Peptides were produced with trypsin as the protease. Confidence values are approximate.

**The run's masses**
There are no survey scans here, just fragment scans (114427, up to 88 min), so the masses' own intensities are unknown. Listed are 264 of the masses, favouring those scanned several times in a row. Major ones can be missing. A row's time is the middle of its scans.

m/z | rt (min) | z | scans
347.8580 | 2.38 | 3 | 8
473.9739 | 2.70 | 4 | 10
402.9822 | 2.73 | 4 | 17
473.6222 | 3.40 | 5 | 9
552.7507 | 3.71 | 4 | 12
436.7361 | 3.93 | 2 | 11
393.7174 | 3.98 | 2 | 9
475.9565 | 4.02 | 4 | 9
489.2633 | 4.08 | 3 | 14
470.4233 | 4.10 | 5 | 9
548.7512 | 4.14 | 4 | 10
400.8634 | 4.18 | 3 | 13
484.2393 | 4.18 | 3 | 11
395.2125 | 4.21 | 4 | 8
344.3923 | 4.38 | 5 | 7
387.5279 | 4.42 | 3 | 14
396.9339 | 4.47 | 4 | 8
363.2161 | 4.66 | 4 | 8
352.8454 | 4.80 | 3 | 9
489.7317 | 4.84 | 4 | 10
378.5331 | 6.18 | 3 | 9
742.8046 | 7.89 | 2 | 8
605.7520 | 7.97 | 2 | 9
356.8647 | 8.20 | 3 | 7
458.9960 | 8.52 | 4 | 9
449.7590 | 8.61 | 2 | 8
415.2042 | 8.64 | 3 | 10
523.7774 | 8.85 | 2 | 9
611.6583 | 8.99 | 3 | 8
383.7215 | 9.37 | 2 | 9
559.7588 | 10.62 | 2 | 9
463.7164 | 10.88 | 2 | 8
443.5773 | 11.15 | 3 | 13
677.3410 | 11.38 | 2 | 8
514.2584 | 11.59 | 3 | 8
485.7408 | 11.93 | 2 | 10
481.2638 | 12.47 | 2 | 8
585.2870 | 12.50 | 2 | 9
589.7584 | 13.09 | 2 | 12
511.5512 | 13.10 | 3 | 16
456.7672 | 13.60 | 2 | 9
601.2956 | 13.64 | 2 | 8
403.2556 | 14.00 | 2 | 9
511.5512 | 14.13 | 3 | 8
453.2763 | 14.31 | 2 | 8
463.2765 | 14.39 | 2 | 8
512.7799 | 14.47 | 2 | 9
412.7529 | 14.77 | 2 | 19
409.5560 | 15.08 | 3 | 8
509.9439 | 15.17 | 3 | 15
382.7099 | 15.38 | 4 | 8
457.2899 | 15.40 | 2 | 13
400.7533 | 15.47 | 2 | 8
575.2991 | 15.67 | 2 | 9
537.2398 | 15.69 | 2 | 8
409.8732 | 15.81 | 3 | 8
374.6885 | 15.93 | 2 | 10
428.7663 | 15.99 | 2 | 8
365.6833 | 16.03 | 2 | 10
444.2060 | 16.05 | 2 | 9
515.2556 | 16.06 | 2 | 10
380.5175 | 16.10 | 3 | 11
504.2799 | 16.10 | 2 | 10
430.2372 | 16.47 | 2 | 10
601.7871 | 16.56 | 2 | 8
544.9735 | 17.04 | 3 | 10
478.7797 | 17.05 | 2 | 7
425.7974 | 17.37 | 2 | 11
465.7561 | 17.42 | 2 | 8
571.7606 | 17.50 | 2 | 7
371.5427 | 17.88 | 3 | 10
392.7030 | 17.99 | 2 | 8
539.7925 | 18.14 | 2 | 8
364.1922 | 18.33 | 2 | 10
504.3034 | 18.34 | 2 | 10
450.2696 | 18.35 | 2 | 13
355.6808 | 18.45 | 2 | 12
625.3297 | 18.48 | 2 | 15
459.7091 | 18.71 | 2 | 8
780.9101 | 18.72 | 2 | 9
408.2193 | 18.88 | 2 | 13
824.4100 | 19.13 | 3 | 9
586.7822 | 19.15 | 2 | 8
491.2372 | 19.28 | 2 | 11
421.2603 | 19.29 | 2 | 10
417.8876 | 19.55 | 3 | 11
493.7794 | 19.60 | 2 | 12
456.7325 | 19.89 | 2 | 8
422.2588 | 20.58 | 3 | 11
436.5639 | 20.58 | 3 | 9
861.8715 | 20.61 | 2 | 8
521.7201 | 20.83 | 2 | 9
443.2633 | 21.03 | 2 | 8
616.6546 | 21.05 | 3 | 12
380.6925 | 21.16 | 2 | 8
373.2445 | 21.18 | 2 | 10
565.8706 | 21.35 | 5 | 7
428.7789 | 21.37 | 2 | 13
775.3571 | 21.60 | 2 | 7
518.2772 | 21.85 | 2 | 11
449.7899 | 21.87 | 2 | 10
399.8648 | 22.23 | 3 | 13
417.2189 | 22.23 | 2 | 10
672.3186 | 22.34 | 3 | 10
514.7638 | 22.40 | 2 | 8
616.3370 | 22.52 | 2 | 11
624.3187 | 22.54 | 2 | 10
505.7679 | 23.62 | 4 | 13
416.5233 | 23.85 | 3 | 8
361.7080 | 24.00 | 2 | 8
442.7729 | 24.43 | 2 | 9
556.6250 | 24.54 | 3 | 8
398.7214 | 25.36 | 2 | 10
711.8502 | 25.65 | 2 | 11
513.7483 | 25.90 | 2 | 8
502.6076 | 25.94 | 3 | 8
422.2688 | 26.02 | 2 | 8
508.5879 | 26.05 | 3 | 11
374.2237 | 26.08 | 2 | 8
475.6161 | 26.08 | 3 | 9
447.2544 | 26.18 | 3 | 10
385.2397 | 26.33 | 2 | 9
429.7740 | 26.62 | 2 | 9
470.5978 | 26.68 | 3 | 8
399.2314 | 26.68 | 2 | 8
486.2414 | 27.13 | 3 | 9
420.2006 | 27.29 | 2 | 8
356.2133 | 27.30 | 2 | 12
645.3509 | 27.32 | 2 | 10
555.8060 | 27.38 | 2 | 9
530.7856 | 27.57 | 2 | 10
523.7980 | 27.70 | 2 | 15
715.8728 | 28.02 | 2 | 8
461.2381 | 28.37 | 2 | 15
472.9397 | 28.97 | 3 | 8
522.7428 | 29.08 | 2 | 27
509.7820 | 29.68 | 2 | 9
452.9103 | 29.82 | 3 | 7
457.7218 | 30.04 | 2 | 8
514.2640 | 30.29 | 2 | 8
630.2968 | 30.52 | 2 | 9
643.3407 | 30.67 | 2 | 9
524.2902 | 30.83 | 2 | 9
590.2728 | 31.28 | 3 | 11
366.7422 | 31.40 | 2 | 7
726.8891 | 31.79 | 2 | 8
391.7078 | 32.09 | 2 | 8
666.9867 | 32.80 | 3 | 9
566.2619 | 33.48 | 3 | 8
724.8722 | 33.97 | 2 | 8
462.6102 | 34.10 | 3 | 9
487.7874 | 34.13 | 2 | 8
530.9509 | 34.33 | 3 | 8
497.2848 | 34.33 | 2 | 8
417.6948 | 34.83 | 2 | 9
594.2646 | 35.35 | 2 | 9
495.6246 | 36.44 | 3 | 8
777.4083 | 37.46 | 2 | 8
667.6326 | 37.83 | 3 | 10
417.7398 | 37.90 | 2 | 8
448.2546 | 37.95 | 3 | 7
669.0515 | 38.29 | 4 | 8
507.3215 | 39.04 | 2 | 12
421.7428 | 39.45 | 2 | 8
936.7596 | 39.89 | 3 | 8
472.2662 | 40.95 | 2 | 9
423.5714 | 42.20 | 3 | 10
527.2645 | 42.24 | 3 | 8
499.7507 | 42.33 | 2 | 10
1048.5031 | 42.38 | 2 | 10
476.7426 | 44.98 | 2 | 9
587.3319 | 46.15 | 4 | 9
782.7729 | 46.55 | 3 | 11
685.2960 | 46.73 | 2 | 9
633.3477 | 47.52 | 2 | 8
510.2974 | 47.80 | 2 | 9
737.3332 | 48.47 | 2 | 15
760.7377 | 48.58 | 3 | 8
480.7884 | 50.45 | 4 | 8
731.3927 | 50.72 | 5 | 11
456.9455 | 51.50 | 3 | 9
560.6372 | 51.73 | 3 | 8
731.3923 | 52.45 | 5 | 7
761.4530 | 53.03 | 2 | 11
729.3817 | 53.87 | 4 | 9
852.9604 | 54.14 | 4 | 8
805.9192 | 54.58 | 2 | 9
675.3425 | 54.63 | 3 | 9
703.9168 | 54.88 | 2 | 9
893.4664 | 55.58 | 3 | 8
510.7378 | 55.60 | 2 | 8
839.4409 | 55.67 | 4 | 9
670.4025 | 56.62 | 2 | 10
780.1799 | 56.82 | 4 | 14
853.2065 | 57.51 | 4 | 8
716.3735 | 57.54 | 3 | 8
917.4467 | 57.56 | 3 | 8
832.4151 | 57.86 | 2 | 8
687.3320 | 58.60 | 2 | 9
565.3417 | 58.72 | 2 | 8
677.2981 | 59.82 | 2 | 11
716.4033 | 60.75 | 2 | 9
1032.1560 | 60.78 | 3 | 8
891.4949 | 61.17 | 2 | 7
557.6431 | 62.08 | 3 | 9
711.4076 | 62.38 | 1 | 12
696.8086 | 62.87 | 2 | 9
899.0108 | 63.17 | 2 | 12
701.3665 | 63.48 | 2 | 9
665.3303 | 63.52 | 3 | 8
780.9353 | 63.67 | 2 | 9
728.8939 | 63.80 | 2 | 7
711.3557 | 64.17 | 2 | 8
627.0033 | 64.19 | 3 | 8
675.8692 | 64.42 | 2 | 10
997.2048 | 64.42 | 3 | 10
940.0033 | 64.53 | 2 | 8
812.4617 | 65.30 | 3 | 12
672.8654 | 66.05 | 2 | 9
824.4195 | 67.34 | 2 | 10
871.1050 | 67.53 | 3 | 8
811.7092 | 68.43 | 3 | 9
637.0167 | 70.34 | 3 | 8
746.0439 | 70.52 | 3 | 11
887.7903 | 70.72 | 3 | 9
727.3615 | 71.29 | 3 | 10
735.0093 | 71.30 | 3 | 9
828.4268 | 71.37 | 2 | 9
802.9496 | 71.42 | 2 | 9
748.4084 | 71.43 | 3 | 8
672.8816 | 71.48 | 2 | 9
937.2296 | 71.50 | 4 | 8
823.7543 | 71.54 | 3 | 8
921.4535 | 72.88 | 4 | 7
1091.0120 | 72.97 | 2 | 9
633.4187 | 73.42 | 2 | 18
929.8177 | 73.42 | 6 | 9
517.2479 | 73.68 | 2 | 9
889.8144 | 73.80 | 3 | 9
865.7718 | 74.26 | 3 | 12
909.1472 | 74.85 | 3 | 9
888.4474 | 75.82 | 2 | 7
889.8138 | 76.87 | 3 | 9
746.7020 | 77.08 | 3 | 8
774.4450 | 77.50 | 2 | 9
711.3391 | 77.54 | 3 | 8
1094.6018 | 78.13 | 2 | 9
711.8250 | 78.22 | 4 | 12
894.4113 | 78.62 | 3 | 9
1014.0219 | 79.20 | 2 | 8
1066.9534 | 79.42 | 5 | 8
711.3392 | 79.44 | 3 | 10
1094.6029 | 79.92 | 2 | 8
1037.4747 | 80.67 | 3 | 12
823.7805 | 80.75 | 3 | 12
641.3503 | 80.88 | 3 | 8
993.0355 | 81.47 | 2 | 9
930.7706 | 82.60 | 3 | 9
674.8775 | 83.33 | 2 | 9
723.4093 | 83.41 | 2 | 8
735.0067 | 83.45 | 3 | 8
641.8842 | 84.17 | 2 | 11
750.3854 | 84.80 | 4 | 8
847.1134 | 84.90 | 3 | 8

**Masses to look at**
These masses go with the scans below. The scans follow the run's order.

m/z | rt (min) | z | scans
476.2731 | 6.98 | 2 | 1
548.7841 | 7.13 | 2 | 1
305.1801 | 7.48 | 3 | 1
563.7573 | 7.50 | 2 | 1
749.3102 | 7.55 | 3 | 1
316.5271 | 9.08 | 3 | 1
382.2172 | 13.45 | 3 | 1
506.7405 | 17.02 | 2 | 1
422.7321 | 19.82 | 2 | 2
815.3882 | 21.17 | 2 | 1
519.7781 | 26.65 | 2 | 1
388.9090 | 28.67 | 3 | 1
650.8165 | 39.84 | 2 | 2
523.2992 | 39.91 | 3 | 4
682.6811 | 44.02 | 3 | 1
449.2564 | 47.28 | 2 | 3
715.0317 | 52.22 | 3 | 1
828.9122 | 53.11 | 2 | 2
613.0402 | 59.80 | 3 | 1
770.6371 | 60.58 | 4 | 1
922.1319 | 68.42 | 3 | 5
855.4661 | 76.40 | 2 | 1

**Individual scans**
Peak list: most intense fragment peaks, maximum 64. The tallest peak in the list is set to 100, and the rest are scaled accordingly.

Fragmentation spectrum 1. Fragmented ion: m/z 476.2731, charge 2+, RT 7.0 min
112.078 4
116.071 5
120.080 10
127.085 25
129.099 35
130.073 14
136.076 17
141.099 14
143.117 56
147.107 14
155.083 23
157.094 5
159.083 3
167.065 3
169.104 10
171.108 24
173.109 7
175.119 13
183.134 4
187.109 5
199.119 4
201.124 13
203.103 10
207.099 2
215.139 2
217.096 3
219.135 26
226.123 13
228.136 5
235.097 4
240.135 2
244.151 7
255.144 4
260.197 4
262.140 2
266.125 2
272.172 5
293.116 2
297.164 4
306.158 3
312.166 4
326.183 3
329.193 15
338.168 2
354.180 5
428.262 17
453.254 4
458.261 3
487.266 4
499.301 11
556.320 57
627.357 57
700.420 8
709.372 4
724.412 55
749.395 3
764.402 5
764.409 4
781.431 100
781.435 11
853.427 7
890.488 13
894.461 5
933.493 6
Likeliest peptide: AVGPAGAVGPR
Chance of being right: 99%
Fragment assignments: 127.085 is int(GP-CO) | 143.117 is a2 | 155.083 is int(GP) | 175.119 is y1 | 228.136 is b3 | 255.144 is y2-NH3 | 272.172 is y2 | 312.166 is y3-NH3 | 329.193 is y3 | 428.262 is y4 | 499.301 is y5 | 556.320 is y6 | 627.357 is y7 | 724.412 is y8 | 764.402 is y9-NH3 | 781.431 is y9

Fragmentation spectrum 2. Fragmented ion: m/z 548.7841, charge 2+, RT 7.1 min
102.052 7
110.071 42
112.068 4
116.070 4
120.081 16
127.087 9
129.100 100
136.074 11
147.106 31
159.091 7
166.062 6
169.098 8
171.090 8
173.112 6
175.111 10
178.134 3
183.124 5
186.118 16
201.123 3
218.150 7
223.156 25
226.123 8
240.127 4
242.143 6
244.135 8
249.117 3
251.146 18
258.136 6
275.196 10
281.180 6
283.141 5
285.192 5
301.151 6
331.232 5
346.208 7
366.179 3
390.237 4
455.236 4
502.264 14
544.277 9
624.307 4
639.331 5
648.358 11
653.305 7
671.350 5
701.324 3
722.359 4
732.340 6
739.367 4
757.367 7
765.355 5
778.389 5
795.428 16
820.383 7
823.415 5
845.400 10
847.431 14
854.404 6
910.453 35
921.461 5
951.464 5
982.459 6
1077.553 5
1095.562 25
Likeliest peptide: GKDFSTELAK with an M+1 precursor
Chance of being right: 90%
Fragment assignments: 120.081 is imm F | 169.098 is b2-NH3 | 201.123 is y2-NH3 | 218.150 is y2 | 283.141 is b3-H2O | 301.151 is b3 | 331.232 is y3 | 648.358 is y6 | 795.428 is y7 | 910.453 is y8

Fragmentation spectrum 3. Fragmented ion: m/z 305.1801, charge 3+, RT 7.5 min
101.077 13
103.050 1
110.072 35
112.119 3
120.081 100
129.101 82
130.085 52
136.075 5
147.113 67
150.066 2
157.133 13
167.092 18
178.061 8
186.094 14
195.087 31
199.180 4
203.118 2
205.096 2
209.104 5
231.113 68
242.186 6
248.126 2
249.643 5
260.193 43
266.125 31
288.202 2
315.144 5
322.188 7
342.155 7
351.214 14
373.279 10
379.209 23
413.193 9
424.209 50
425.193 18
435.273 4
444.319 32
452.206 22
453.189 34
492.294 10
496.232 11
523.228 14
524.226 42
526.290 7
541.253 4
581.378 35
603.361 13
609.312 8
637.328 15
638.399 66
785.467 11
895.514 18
Likeliest peptide: QFGHAILK
Chance of being right: 99%
Fragment assignments: 110.072 is imm H | 120.081 is imm F | 129.101 is y1-H2O | 130.085 is y1-NH3 | 147.113 is y1 | 167.092 is int(GH-CO) | 195.087 is int(GH) | 205.096 is int(FG) | 209.104 is int(HA) | 242.186 is y2-H2O | 266.125 is int(GHA) | 315.144 is b3-H2O | 322.188 is int(HAI) | 342.155 is int(FGH) | 373.279 is y3 | 379.209 is int(GHAI) | 413.193 is int(FGHA) | 435.273 is int(HAIL) | 444.319 is y4 | 452.206 is b4-H2O | 453.189 is b4-NH3 | 524.226 is b5-NH3 | 541.253 is b5 | 581.378 is y5 | 638.399 is y6 | 785.467 is y7

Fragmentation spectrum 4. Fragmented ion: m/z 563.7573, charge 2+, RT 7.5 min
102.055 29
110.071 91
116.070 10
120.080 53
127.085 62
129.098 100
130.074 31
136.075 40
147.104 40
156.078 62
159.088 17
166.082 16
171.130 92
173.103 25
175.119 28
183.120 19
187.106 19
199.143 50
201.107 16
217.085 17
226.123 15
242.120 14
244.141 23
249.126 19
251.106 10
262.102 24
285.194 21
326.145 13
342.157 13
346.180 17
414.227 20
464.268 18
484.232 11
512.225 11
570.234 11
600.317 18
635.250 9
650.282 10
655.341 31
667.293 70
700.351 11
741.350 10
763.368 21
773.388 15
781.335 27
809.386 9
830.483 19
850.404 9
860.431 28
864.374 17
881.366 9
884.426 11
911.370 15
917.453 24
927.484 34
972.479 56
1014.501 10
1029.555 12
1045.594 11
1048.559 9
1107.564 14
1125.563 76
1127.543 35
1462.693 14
Likeliest peptide: VVM(ox)NPNNWH
Chance of being right: 99%
Fragment assignments: 110.071 is imm H | 156.078 is y1 | 199.143 is b2 | 326.145 is int(NPN) | 342.157 is y2 | 346.180 is b3 | 512.225 is int(PNNW) | 570.234 is y4 | 667.293 is y5 | 781.335 is y6 | 864.374 is y7-CH4SO

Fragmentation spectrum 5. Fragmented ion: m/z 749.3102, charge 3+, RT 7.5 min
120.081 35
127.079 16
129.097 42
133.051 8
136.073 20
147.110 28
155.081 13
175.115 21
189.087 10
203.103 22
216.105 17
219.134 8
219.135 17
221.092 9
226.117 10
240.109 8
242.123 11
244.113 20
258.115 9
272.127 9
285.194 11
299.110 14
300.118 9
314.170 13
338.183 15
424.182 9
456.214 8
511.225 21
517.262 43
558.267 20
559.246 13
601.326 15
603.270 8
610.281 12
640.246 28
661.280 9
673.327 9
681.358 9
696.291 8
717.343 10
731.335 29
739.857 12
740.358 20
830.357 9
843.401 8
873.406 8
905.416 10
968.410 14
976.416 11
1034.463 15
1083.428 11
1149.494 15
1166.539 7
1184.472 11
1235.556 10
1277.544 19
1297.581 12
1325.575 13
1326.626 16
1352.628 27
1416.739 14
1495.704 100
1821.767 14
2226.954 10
Likeliest peptide: FM(ox)EYHISHTDENDGENYK with an M+1 precursor
Chance of being right: 80%
Fragment assignments: 120.081 is imm F | 147.110 is y1 | 610.281 is y5 | 661.280 is y11++ | 968.410 is y8 | 1083.428 is y9 | 1184.472 is y10 | 1277.544 is b10 | 1821.767 is y15

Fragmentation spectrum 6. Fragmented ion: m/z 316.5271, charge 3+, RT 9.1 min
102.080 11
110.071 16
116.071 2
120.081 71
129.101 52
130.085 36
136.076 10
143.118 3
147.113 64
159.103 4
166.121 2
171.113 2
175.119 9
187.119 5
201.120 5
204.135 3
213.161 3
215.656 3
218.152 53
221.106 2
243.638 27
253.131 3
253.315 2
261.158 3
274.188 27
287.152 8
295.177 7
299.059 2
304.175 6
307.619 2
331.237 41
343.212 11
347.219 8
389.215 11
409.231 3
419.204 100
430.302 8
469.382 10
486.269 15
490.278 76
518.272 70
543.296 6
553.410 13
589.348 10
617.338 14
Likeliest peptide: FRDVVLAK
Chance of being right: 99%
Fragment assignments: 120.081 is imm F | 129.101 is y1-H2O | 130.085 is y1-NH3 | 147.113 is y1 | 166.121 is y3++ | 201.120 is y2-NH3 | 213.161 is int(VL) | 215.656 is y4++ | 218.152 is y2 | 287.152 is b2-NH3 | 304.175 is b2 | 331.237 is y3 | 419.204 is b3 | 430.302 is y4 | 490.278 is a4 | 518.272 is b4 | 589.348 is a5 | 617.338 is b5

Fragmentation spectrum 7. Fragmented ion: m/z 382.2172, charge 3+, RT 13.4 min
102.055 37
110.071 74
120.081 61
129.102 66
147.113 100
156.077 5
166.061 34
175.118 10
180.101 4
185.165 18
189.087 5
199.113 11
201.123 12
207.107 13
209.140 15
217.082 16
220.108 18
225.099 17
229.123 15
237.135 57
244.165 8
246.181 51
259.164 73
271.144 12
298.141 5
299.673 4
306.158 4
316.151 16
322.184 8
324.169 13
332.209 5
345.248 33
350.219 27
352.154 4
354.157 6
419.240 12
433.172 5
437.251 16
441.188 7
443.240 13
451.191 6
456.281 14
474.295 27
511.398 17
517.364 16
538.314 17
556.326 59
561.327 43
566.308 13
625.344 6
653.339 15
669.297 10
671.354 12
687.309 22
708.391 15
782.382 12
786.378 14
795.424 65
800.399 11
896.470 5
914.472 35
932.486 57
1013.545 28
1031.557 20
Likeliest peptide: LVHSFSEVVK
Chance of being right: 99%
Fragment assignments: 102.055 is imm E | 110.071 is imm H | 120.081 is imm F | 129.102 is y1-H2O | 147.113 is y1 | 185.165 is a2 | 189.087 is int(SE-CO) | 209.140 is int(VH-CO) | 217.082 is int(SE) | 225.099 is int(HS) | 237.135 is int(VH) | 246.181 is y2 | 298.141 is int(SEV-H2O) | 306.158 is int(VHS-H2O) | 316.151 is int(SEV) | 324.169 is int(VHS) | 332.209 is b3-H2O | 345.248 is y3 | 350.219 is b3 | 419.240 is b4-H2O | 437.251 is b4 | 456.281 is y4-H2O | 474.295 is y4 | 561.327 is y5 | 566.308 is b5-H2O | 653.339 is b6-H2O | 671.354 is b6 | 708.391 is y6 | 782.382 is b7-H2O | 795.424 is y7 | 800.399 is b7 | 914.472 is y8-H2O | 932.486 is y8 | 1013.545 is y9-H2O | 1031.557 is y9

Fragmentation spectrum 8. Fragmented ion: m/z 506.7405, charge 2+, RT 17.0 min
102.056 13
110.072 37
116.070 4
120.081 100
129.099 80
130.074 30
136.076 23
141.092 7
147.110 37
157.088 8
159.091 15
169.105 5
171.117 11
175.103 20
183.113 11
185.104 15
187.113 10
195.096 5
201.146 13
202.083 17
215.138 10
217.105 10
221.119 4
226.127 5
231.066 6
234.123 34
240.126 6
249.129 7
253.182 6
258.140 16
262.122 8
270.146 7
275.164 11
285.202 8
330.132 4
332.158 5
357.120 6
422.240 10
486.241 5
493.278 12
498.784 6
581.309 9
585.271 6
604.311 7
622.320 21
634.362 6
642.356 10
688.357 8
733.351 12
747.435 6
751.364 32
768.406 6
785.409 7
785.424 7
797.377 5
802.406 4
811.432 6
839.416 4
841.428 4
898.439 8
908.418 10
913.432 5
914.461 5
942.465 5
Likeliest peptide: NFEEAFQK
Chance of being right: 99%
Fragment assignments: 102.056 is imm E | 120.081 is imm F | 147.110 is y1 | 234.123 is a2 | 262.122 is b2 | 330.132 is int(EEA) | 422.240 is y3 | 493.278 is y4 | 604.311 is y5-H2O | 622.320 is y5 | 733.351 is y6-H2O | 751.364 is y6 | 898.439 is y7

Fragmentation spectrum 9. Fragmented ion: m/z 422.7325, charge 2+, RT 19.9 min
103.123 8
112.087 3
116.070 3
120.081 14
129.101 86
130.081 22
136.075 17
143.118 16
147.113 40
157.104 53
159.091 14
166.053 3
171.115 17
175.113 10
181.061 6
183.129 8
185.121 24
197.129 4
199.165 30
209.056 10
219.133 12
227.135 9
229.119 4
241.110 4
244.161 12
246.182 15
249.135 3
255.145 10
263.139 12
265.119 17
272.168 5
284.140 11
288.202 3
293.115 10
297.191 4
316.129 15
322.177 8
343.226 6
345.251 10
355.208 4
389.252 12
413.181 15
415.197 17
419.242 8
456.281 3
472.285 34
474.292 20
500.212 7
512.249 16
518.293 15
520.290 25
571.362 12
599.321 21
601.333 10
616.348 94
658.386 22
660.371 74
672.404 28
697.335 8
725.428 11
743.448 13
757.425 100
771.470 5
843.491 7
Likeliest peptide: SPWEVVK
Chance of being right: 99%
Fragment assignments: 129.101 is y1-H2O | 147.113 is y1 | 159.091 is imm W | 246.182 is y2 | 322.177 is y5-NH3++ | 345.251 is y3 | 413.181 is int(PWE) | 415.197 is int(WEV) | 456.281 is y4-H2O | 474.292 is y4 | 500.212 is b4 | 512.249 is int(PWEV) | 660.371 is y5 | 757.425 is y6

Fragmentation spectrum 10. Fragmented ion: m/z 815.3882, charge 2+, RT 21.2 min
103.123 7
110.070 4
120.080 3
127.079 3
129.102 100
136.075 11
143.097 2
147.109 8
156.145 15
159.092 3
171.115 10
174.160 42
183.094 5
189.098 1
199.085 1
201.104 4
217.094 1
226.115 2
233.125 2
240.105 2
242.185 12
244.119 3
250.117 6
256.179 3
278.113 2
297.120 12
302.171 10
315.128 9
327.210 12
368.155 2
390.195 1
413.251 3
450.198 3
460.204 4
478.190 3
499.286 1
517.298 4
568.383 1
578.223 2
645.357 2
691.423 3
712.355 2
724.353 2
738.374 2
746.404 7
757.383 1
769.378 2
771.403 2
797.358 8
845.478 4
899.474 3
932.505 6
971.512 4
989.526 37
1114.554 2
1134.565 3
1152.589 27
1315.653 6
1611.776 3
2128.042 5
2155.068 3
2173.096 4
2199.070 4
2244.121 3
Likeliest peptide: not identified

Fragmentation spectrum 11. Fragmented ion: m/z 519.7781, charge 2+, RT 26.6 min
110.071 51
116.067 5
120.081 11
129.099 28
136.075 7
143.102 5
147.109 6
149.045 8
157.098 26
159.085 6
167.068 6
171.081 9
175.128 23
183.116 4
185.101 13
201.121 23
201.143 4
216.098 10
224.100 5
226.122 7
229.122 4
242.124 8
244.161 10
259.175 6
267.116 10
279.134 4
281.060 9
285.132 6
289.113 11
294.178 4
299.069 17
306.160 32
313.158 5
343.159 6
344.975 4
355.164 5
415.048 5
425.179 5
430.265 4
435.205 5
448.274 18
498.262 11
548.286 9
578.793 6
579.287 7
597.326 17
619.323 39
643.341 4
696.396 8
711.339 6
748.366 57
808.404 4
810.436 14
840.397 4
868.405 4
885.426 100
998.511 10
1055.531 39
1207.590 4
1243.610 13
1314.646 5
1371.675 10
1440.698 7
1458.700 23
Likeliest peptide: DLNVVHWR
Chance of being right: 95%
Fragment assignments: 110.071 is imm H | 201.121 is a2 | 229.122 is b2 | 343.159 is b3 | 498.262 is y3 | 597.326 is y4 | 696.396 is y5 | 810.436 is y6

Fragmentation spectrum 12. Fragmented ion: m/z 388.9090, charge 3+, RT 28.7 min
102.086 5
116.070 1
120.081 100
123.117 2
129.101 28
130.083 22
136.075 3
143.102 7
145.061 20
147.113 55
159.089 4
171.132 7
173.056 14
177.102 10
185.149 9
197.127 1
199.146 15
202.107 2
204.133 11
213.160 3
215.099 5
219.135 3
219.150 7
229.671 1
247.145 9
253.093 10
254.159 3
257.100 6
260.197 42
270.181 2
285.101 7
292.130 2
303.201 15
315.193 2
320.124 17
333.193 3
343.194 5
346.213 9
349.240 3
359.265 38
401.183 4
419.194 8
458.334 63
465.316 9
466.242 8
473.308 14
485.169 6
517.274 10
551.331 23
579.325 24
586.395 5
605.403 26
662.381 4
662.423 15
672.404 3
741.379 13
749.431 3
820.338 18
Likeliest peptide: PRDPLIGIVGK
Chance of being right: 99%
Fragment assignments: 129.101 is y1-H2O | 147.113 is y1 | 204.133 is y2 | 254.159 is b2 | 303.201 is y3 | 466.242 is b4 | 473.308 is y5 | 551.331 is a5 | 579.325 is b5 | 586.395 is y6 | 749.431 is b7

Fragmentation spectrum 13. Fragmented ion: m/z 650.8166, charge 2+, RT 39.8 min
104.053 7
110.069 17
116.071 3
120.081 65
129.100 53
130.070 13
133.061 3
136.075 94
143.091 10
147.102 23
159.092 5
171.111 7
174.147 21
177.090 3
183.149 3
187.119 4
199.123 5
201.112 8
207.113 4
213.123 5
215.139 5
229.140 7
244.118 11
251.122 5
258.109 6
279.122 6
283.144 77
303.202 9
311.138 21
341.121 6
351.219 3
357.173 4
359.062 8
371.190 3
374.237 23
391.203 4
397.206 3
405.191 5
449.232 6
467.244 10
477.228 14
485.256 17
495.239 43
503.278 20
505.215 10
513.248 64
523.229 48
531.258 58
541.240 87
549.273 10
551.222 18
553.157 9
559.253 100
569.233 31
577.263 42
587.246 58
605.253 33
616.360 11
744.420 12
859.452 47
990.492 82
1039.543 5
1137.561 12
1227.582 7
Likeliest peptide: YFMDQIEAGVK
Chance of being right: 99%
Fragment assignments: 104.053 is imm M | 120.081 is imm F | 136.075 is imm Y | 258.109 is int(EAG) | 283.144 is a2 | 303.202 is y3 | 311.138 is b2 | 357.173 is int(DQI) | 371.190 is int(QIE) | 374.237 is y4 | 503.278 is y5 | 616.360 is y6 | 744.420 is y7 | 859.452 is y8 | 990.492 is y9 | 1137.561 is y10

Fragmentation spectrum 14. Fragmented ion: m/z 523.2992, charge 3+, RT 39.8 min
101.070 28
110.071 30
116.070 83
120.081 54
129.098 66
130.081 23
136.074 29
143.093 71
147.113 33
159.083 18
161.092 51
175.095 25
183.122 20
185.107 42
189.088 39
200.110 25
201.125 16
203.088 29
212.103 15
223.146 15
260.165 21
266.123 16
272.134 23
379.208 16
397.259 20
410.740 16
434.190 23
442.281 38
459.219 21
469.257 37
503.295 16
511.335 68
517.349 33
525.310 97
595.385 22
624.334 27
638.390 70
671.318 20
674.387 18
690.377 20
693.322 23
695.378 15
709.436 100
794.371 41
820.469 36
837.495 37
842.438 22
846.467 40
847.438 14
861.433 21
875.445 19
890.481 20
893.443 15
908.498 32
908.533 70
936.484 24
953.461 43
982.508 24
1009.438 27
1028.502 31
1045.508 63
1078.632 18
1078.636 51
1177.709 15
Likeliest peptide: STTTVGLAQALGAHLK
Chance of being right: 99%
Fragment assignments: 101.070 is imm Q | 110.071 is imm H | 147.113 is y1 | 161.092 is a2 | 189.088 is b2 | 266.123 is int(GAH) | 379.208 is int(LGAH) | 397.259 is y3 | 410.740 is y8-NH3++ | 525.310 is y5 | 638.390 is y6 | 709.436 is y7 | 820.469 is y8-NH3 | 837.495 is y8 | 842.438 is b9-NH3 | 908.533 is y9 | 1078.636 is y11 | 1177.709 is y12

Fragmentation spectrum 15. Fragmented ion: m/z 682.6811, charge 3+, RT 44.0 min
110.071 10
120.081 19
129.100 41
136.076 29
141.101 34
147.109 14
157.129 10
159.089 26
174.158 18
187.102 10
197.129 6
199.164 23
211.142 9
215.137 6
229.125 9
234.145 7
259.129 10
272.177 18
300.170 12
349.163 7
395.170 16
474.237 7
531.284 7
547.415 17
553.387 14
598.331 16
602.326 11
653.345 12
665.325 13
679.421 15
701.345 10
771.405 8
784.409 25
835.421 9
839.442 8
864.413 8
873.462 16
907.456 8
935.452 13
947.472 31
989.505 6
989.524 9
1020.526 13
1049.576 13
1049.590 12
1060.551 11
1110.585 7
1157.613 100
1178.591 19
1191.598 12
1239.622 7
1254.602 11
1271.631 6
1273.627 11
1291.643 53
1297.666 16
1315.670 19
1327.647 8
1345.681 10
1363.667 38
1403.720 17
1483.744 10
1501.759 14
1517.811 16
Likeliest peptide: RHPYFYAPELLYYANK with an M+1 precursor
Chance of being right: 20%
Runners-up: TVLNQDIYIPMGGM(ox)RGHK (10%)
Fragment assignments, assuming the first: 110.071 is imm H | 120.081 is imm F | 136.076 is imm Y | 701.345 is b5 | 771.405 is y6 | 864.413 is b6 | 907.456 is a7 | 935.452 is b7 | 1110.585 is y9 | 1327.647 is y11-NH3

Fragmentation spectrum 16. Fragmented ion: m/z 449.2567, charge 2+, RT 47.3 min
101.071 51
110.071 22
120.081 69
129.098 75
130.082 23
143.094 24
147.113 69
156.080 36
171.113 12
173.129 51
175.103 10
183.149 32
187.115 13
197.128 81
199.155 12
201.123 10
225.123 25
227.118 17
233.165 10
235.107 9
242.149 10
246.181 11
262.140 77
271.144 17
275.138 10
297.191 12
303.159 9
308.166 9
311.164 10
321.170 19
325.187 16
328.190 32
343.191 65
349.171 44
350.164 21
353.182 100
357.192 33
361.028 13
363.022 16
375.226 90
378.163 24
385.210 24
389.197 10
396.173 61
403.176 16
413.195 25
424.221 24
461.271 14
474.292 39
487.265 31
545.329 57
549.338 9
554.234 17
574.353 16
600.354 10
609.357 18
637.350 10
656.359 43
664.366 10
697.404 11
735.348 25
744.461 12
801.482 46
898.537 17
Likeliest peptide: (pyro)-QLQAVLDK
Chance of being right: 99%
Fragment assignments: 101.071 is imm Q | 147.113 is y1 | 197.128 is a2 | 225.123 is b2 | 262.140 is y2 | 325.187 is a3 | 328.190 is y6-H2O++ | 353.182 is b3 | 375.226 is y3 | 424.221 is b4 | 474.292 is y4 | 545.329 is y5 | 656.359 is y6-NH3

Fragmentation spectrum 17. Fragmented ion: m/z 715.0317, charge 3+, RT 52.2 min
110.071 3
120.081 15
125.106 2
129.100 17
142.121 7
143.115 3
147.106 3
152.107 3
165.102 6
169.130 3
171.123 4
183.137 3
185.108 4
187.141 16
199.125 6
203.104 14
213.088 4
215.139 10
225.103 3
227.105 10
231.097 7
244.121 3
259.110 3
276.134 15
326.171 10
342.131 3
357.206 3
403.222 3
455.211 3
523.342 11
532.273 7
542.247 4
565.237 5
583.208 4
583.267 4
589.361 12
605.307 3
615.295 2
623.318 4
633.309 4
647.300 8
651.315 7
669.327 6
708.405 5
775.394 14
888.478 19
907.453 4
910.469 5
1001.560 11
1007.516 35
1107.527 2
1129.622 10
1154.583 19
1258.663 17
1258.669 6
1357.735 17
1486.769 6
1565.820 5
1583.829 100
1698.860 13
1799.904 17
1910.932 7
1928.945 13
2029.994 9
Likeliest peptide: LTETDPEVEQIIKDEIDR
Chance of being right: 99%
Fragment assignments: 203.104 is int(TE-CO) | 213.088 is int(DP) | 215.139 is b2 | 227.105 is int(PE) | 231.097 is int(TE) | 326.171 is b3-H2O | 342.131 is int(DPE) | 455.211 is int(PEVE) | 532.273 is y4 | 542.247 is b5-H2O | 647.300 is y5 | 775.394 is y6 | 888.478 is y7 | 1001.560 is y8 | 1129.622 is y9 | 1258.663 is y10 | 1357.735 is y11 | 1486.769 is y12 | 1565.820 is y13-H2O | 1583.829 is y13 | 1698.860 is y14 | 1799.904 is y15 | 1910.932 is y16-H2O | 1928.945 is y16 | 2029.994 is y17

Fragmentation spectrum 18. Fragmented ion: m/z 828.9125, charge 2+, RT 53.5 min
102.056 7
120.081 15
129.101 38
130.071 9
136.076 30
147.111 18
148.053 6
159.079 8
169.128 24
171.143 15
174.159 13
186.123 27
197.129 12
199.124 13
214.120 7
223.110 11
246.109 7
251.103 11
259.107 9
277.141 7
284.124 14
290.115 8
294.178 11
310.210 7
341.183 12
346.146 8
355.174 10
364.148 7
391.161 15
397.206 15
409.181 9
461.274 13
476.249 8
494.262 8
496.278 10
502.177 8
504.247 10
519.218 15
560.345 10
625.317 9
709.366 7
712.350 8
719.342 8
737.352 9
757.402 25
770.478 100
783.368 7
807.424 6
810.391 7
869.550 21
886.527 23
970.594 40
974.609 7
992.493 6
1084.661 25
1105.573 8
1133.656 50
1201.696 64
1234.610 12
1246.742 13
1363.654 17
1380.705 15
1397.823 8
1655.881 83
Likeliest peptide: FELRPDFSLEEFK
Chance of being right: 90%
Fragment assignments: 102.056 is imm E | 120.081 is imm F | 129.101 is y1-H2O | 147.111 is y1 | 259.107 is b2-H2O | 294.178 is y2 | 625.317 is y10-H2O++ | 992.493 is b8 | 1105.573 is b9 | 1234.610 is b10 | 1363.654 is b11 | 1380.705 is y11
Probably mixed in: YSGTLYTVPLVNSLK, charge 2, m/z 827.95; its peaks: 251.103 is b2 | 461.274 is y4 | 560.345 is y5 | 770.478 is y7 | 869.550 is y8 | 970.594 is y9 | 1133.656 is y10 | 1246.742 is y11

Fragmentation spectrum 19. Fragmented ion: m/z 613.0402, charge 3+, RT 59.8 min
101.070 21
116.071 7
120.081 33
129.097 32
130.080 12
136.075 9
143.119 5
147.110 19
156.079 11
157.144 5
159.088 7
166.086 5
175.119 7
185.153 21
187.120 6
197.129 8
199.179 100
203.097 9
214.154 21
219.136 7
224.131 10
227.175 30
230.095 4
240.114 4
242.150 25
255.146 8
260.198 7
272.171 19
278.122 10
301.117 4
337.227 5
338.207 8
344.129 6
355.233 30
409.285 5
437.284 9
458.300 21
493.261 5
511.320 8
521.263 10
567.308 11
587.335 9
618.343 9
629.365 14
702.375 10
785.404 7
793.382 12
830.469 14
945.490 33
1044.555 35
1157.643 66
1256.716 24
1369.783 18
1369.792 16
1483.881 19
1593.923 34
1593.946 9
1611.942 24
Likeliest peptide: LIQLLVLVDKDEPTLK
Chance of being right: 99%
Fragment assignments: 101.070 is imm Q | 147.110 is y1 | 199.179 is a2 | 214.154 is int(IQ-CO) | 227.175 is b2 | 242.150 is int(IQ) | 260.198 is y2 | 337.227 is b3-H2O | 338.207 is b3-NH3 | 355.233 is b3 | 458.300 is y4 | 587.335 is y5 | 702.375 is y6 | 830.469 is y7 | 945.490 is y8 | 1044.555 is y9 | 1157.643 is y10 | 1256.716 is y11 | 1369.792 is y12 | 1593.923 is y14-NH3

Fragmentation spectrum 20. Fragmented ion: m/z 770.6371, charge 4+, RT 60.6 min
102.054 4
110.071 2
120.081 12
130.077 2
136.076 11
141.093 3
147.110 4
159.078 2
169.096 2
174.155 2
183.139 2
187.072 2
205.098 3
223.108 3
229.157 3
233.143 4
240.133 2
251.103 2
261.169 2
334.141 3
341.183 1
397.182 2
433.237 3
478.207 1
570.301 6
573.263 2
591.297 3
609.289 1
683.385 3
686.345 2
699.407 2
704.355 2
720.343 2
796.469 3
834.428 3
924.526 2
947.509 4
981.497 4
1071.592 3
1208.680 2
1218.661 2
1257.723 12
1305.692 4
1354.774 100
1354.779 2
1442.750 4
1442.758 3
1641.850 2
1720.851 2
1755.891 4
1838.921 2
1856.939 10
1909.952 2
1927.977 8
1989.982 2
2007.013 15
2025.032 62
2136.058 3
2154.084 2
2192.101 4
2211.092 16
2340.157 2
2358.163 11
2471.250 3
Likeliest peptide: YSTGSILFGEPATNAQHSFFQLIHQGTK
Chance of being right: 50%
Runners-up: YSTGSILFGEPATNAQHSFFQLLHQGTK (50%)
Fragment assignments, assuming the first: 102.054 is imm E | 110.071 is imm H | 120.081 is imm F | 136.076 is imm Y | 159.078 is int(TG) | 169.096 is int(PA) | 187.072 is int(GE) | 205.098 is int(FG) | 223.108 is a2 | 251.103 is b2 | 334.141 is b3-H2O | 433.237 is y4 | 570.301 is y5 | 609.289 is b6 | 683.385 is y6 | 704.355 is b7-H2O | 796.469 is y7 | 924.526 is y8 | 1071.592 is y9 | 1218.661 is y10 | 1305.692 is y11 | 1442.758 is y12 | 1641.850 is y14 | 1755.891 is y15 | 1838.921 is y16-H2O | 1856.939 is y16 | 1909.952 is y17-H2O | 1927.977 is y17 | 2007.013 is y18-H2O | 2025.032 is y18 | 2136.058 is y19-H2O | 2154.084 is y19 | 2211.092 is y20 | 2340.157 is y21-H2O | 2358.163 is y21 | 2471.250 is y22

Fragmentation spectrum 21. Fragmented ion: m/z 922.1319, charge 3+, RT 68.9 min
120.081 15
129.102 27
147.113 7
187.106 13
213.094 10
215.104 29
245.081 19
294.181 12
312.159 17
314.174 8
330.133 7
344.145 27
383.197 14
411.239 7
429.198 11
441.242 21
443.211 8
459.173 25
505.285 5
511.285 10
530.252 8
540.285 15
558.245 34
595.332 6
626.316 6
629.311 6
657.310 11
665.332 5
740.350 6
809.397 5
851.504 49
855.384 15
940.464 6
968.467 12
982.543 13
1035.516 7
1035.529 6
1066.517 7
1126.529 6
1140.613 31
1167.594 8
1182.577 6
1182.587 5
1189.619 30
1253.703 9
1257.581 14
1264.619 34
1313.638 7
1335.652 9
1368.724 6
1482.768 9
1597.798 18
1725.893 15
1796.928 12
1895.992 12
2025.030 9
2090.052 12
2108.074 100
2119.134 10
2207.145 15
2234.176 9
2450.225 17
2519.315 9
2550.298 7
Likeliest peptide: VDVDEVPDVAKN(deam)NDISAMPTLVFFK
Chance of being right: 90%
Runners-up: VDVDEVPDVAKNN(deam)DISAMPTLVFFK (10%)
Fragment assignments, assuming the first: 120.081 is imm F | 129.102 is y1-H2O | 147.113 is y1 | 187.106 is a2 | 215.104 is b2 | 294.181 is y2 | 314.174 is b3 | 344.145 is int(VDE) | 429.198 is b4 | 443.211 is int(VDEV) | 459.173 is int(DVDE) | 511.285 is int(PDVAK) | 558.245 is b5 | 626.316 is int(PDVAKN(deam)) | 629.311 is a6 | 657.310 is b6 | 851.504 is y7 | 940.464 is a9 | 968.467 is b9 | 982.543 is y8 | 1140.613 is y10 | 1167.594 is b11 | 1253.703 is y11 | 1264.619 is b12-H2O | 1368.724 is y12 | 1482.768 is y13 | 1597.798 is y14 | 1725.893 is y15 | 1796.928 is y16 | 1895.992 is y17 | 2090.052 is y19-H2O | 2108.074 is y19 | 2207.145 is y20 | 2550.298 is y23

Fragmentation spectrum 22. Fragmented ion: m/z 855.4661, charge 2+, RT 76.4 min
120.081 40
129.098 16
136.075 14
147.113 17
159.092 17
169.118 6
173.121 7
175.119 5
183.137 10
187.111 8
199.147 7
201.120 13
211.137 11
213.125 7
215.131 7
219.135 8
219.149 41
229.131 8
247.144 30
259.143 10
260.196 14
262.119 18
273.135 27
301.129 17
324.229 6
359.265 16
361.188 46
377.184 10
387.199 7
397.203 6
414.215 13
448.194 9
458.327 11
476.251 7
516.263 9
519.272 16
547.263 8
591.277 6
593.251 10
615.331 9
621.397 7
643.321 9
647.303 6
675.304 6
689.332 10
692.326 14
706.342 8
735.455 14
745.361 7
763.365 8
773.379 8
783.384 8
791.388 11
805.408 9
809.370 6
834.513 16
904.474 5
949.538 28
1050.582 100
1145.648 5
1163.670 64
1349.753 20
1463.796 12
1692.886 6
Likeliest peptide: VFNWLTDVNYVVLK
Chance of being right: 99%
Fragment assignments: 120.081 is imm F | 136.075 is imm Y | 147.113 is y1 | 159.092 is imm W | 219.149 is a2 | 229.131 is b2-H2O | 247.144 is b2 | 260.196 is y2 | 262.119 is int(FN) | 273.135 is int(NW-CO) | 301.129 is int(NW) | 359.265 is y3 | 361.188 is b3 | 377.184 is int(VNY) | 414.215 is int(NWL) | 448.194 is int(FNW) | 458.327 is y4 | 476.251 is int(VNYV) | 519.272 is a4 | 547.263 is b4 | 621.397 is y5 | 643.321 is b5-NH3 | 834.513 is y7 | 949.538 is y8 | 1050.582 is y9 | 1145.648 is y10-H2O | 1163.670 is y10 | 1349.753 is y11 | 1463.796 is y12

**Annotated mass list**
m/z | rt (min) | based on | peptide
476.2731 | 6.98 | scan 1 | AVGPAGAVGPR
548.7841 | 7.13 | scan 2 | GKDFSTELAK with an M+1 precursor
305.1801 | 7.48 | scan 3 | QFGHAILK
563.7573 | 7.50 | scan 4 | VVM(ox)NPNNWH
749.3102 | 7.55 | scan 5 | FM(ox)EYHISHTDENDGENYK with an M+1 precursor (uncertain)
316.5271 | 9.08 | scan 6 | FRDVVLAK
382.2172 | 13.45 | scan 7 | LVHSFSEVVK
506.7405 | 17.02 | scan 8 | NFEEAFQK
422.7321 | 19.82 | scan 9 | SPWEVVK
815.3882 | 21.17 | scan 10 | unknown
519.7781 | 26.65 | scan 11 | DLNVVHWR
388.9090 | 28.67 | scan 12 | PRDPLIGIVGK
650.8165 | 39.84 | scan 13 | YFMDQIEAGVK
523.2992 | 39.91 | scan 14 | STTTVGLAQALGAHLK
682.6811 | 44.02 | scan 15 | RHPYFYAPELLYYANK with an M+1 precursor (only a guess)
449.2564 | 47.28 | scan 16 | (pyro)-QLQAVLDK
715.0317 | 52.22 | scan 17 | LTETDPEVEQIIKDEIDR
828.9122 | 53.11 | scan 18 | FELRPDFSLEEFK
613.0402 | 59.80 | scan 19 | LIQLLVLVDKDEPTLK
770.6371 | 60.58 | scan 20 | YSTGSILFGEPATNAQHSFFQLIHQGTK (I or L uncertain)
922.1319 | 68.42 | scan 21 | VDVDEVPDVAKN(deam)NDISAMPTLVFFK (site uncertain)
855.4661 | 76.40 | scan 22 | VFNWLTDVNYVVLK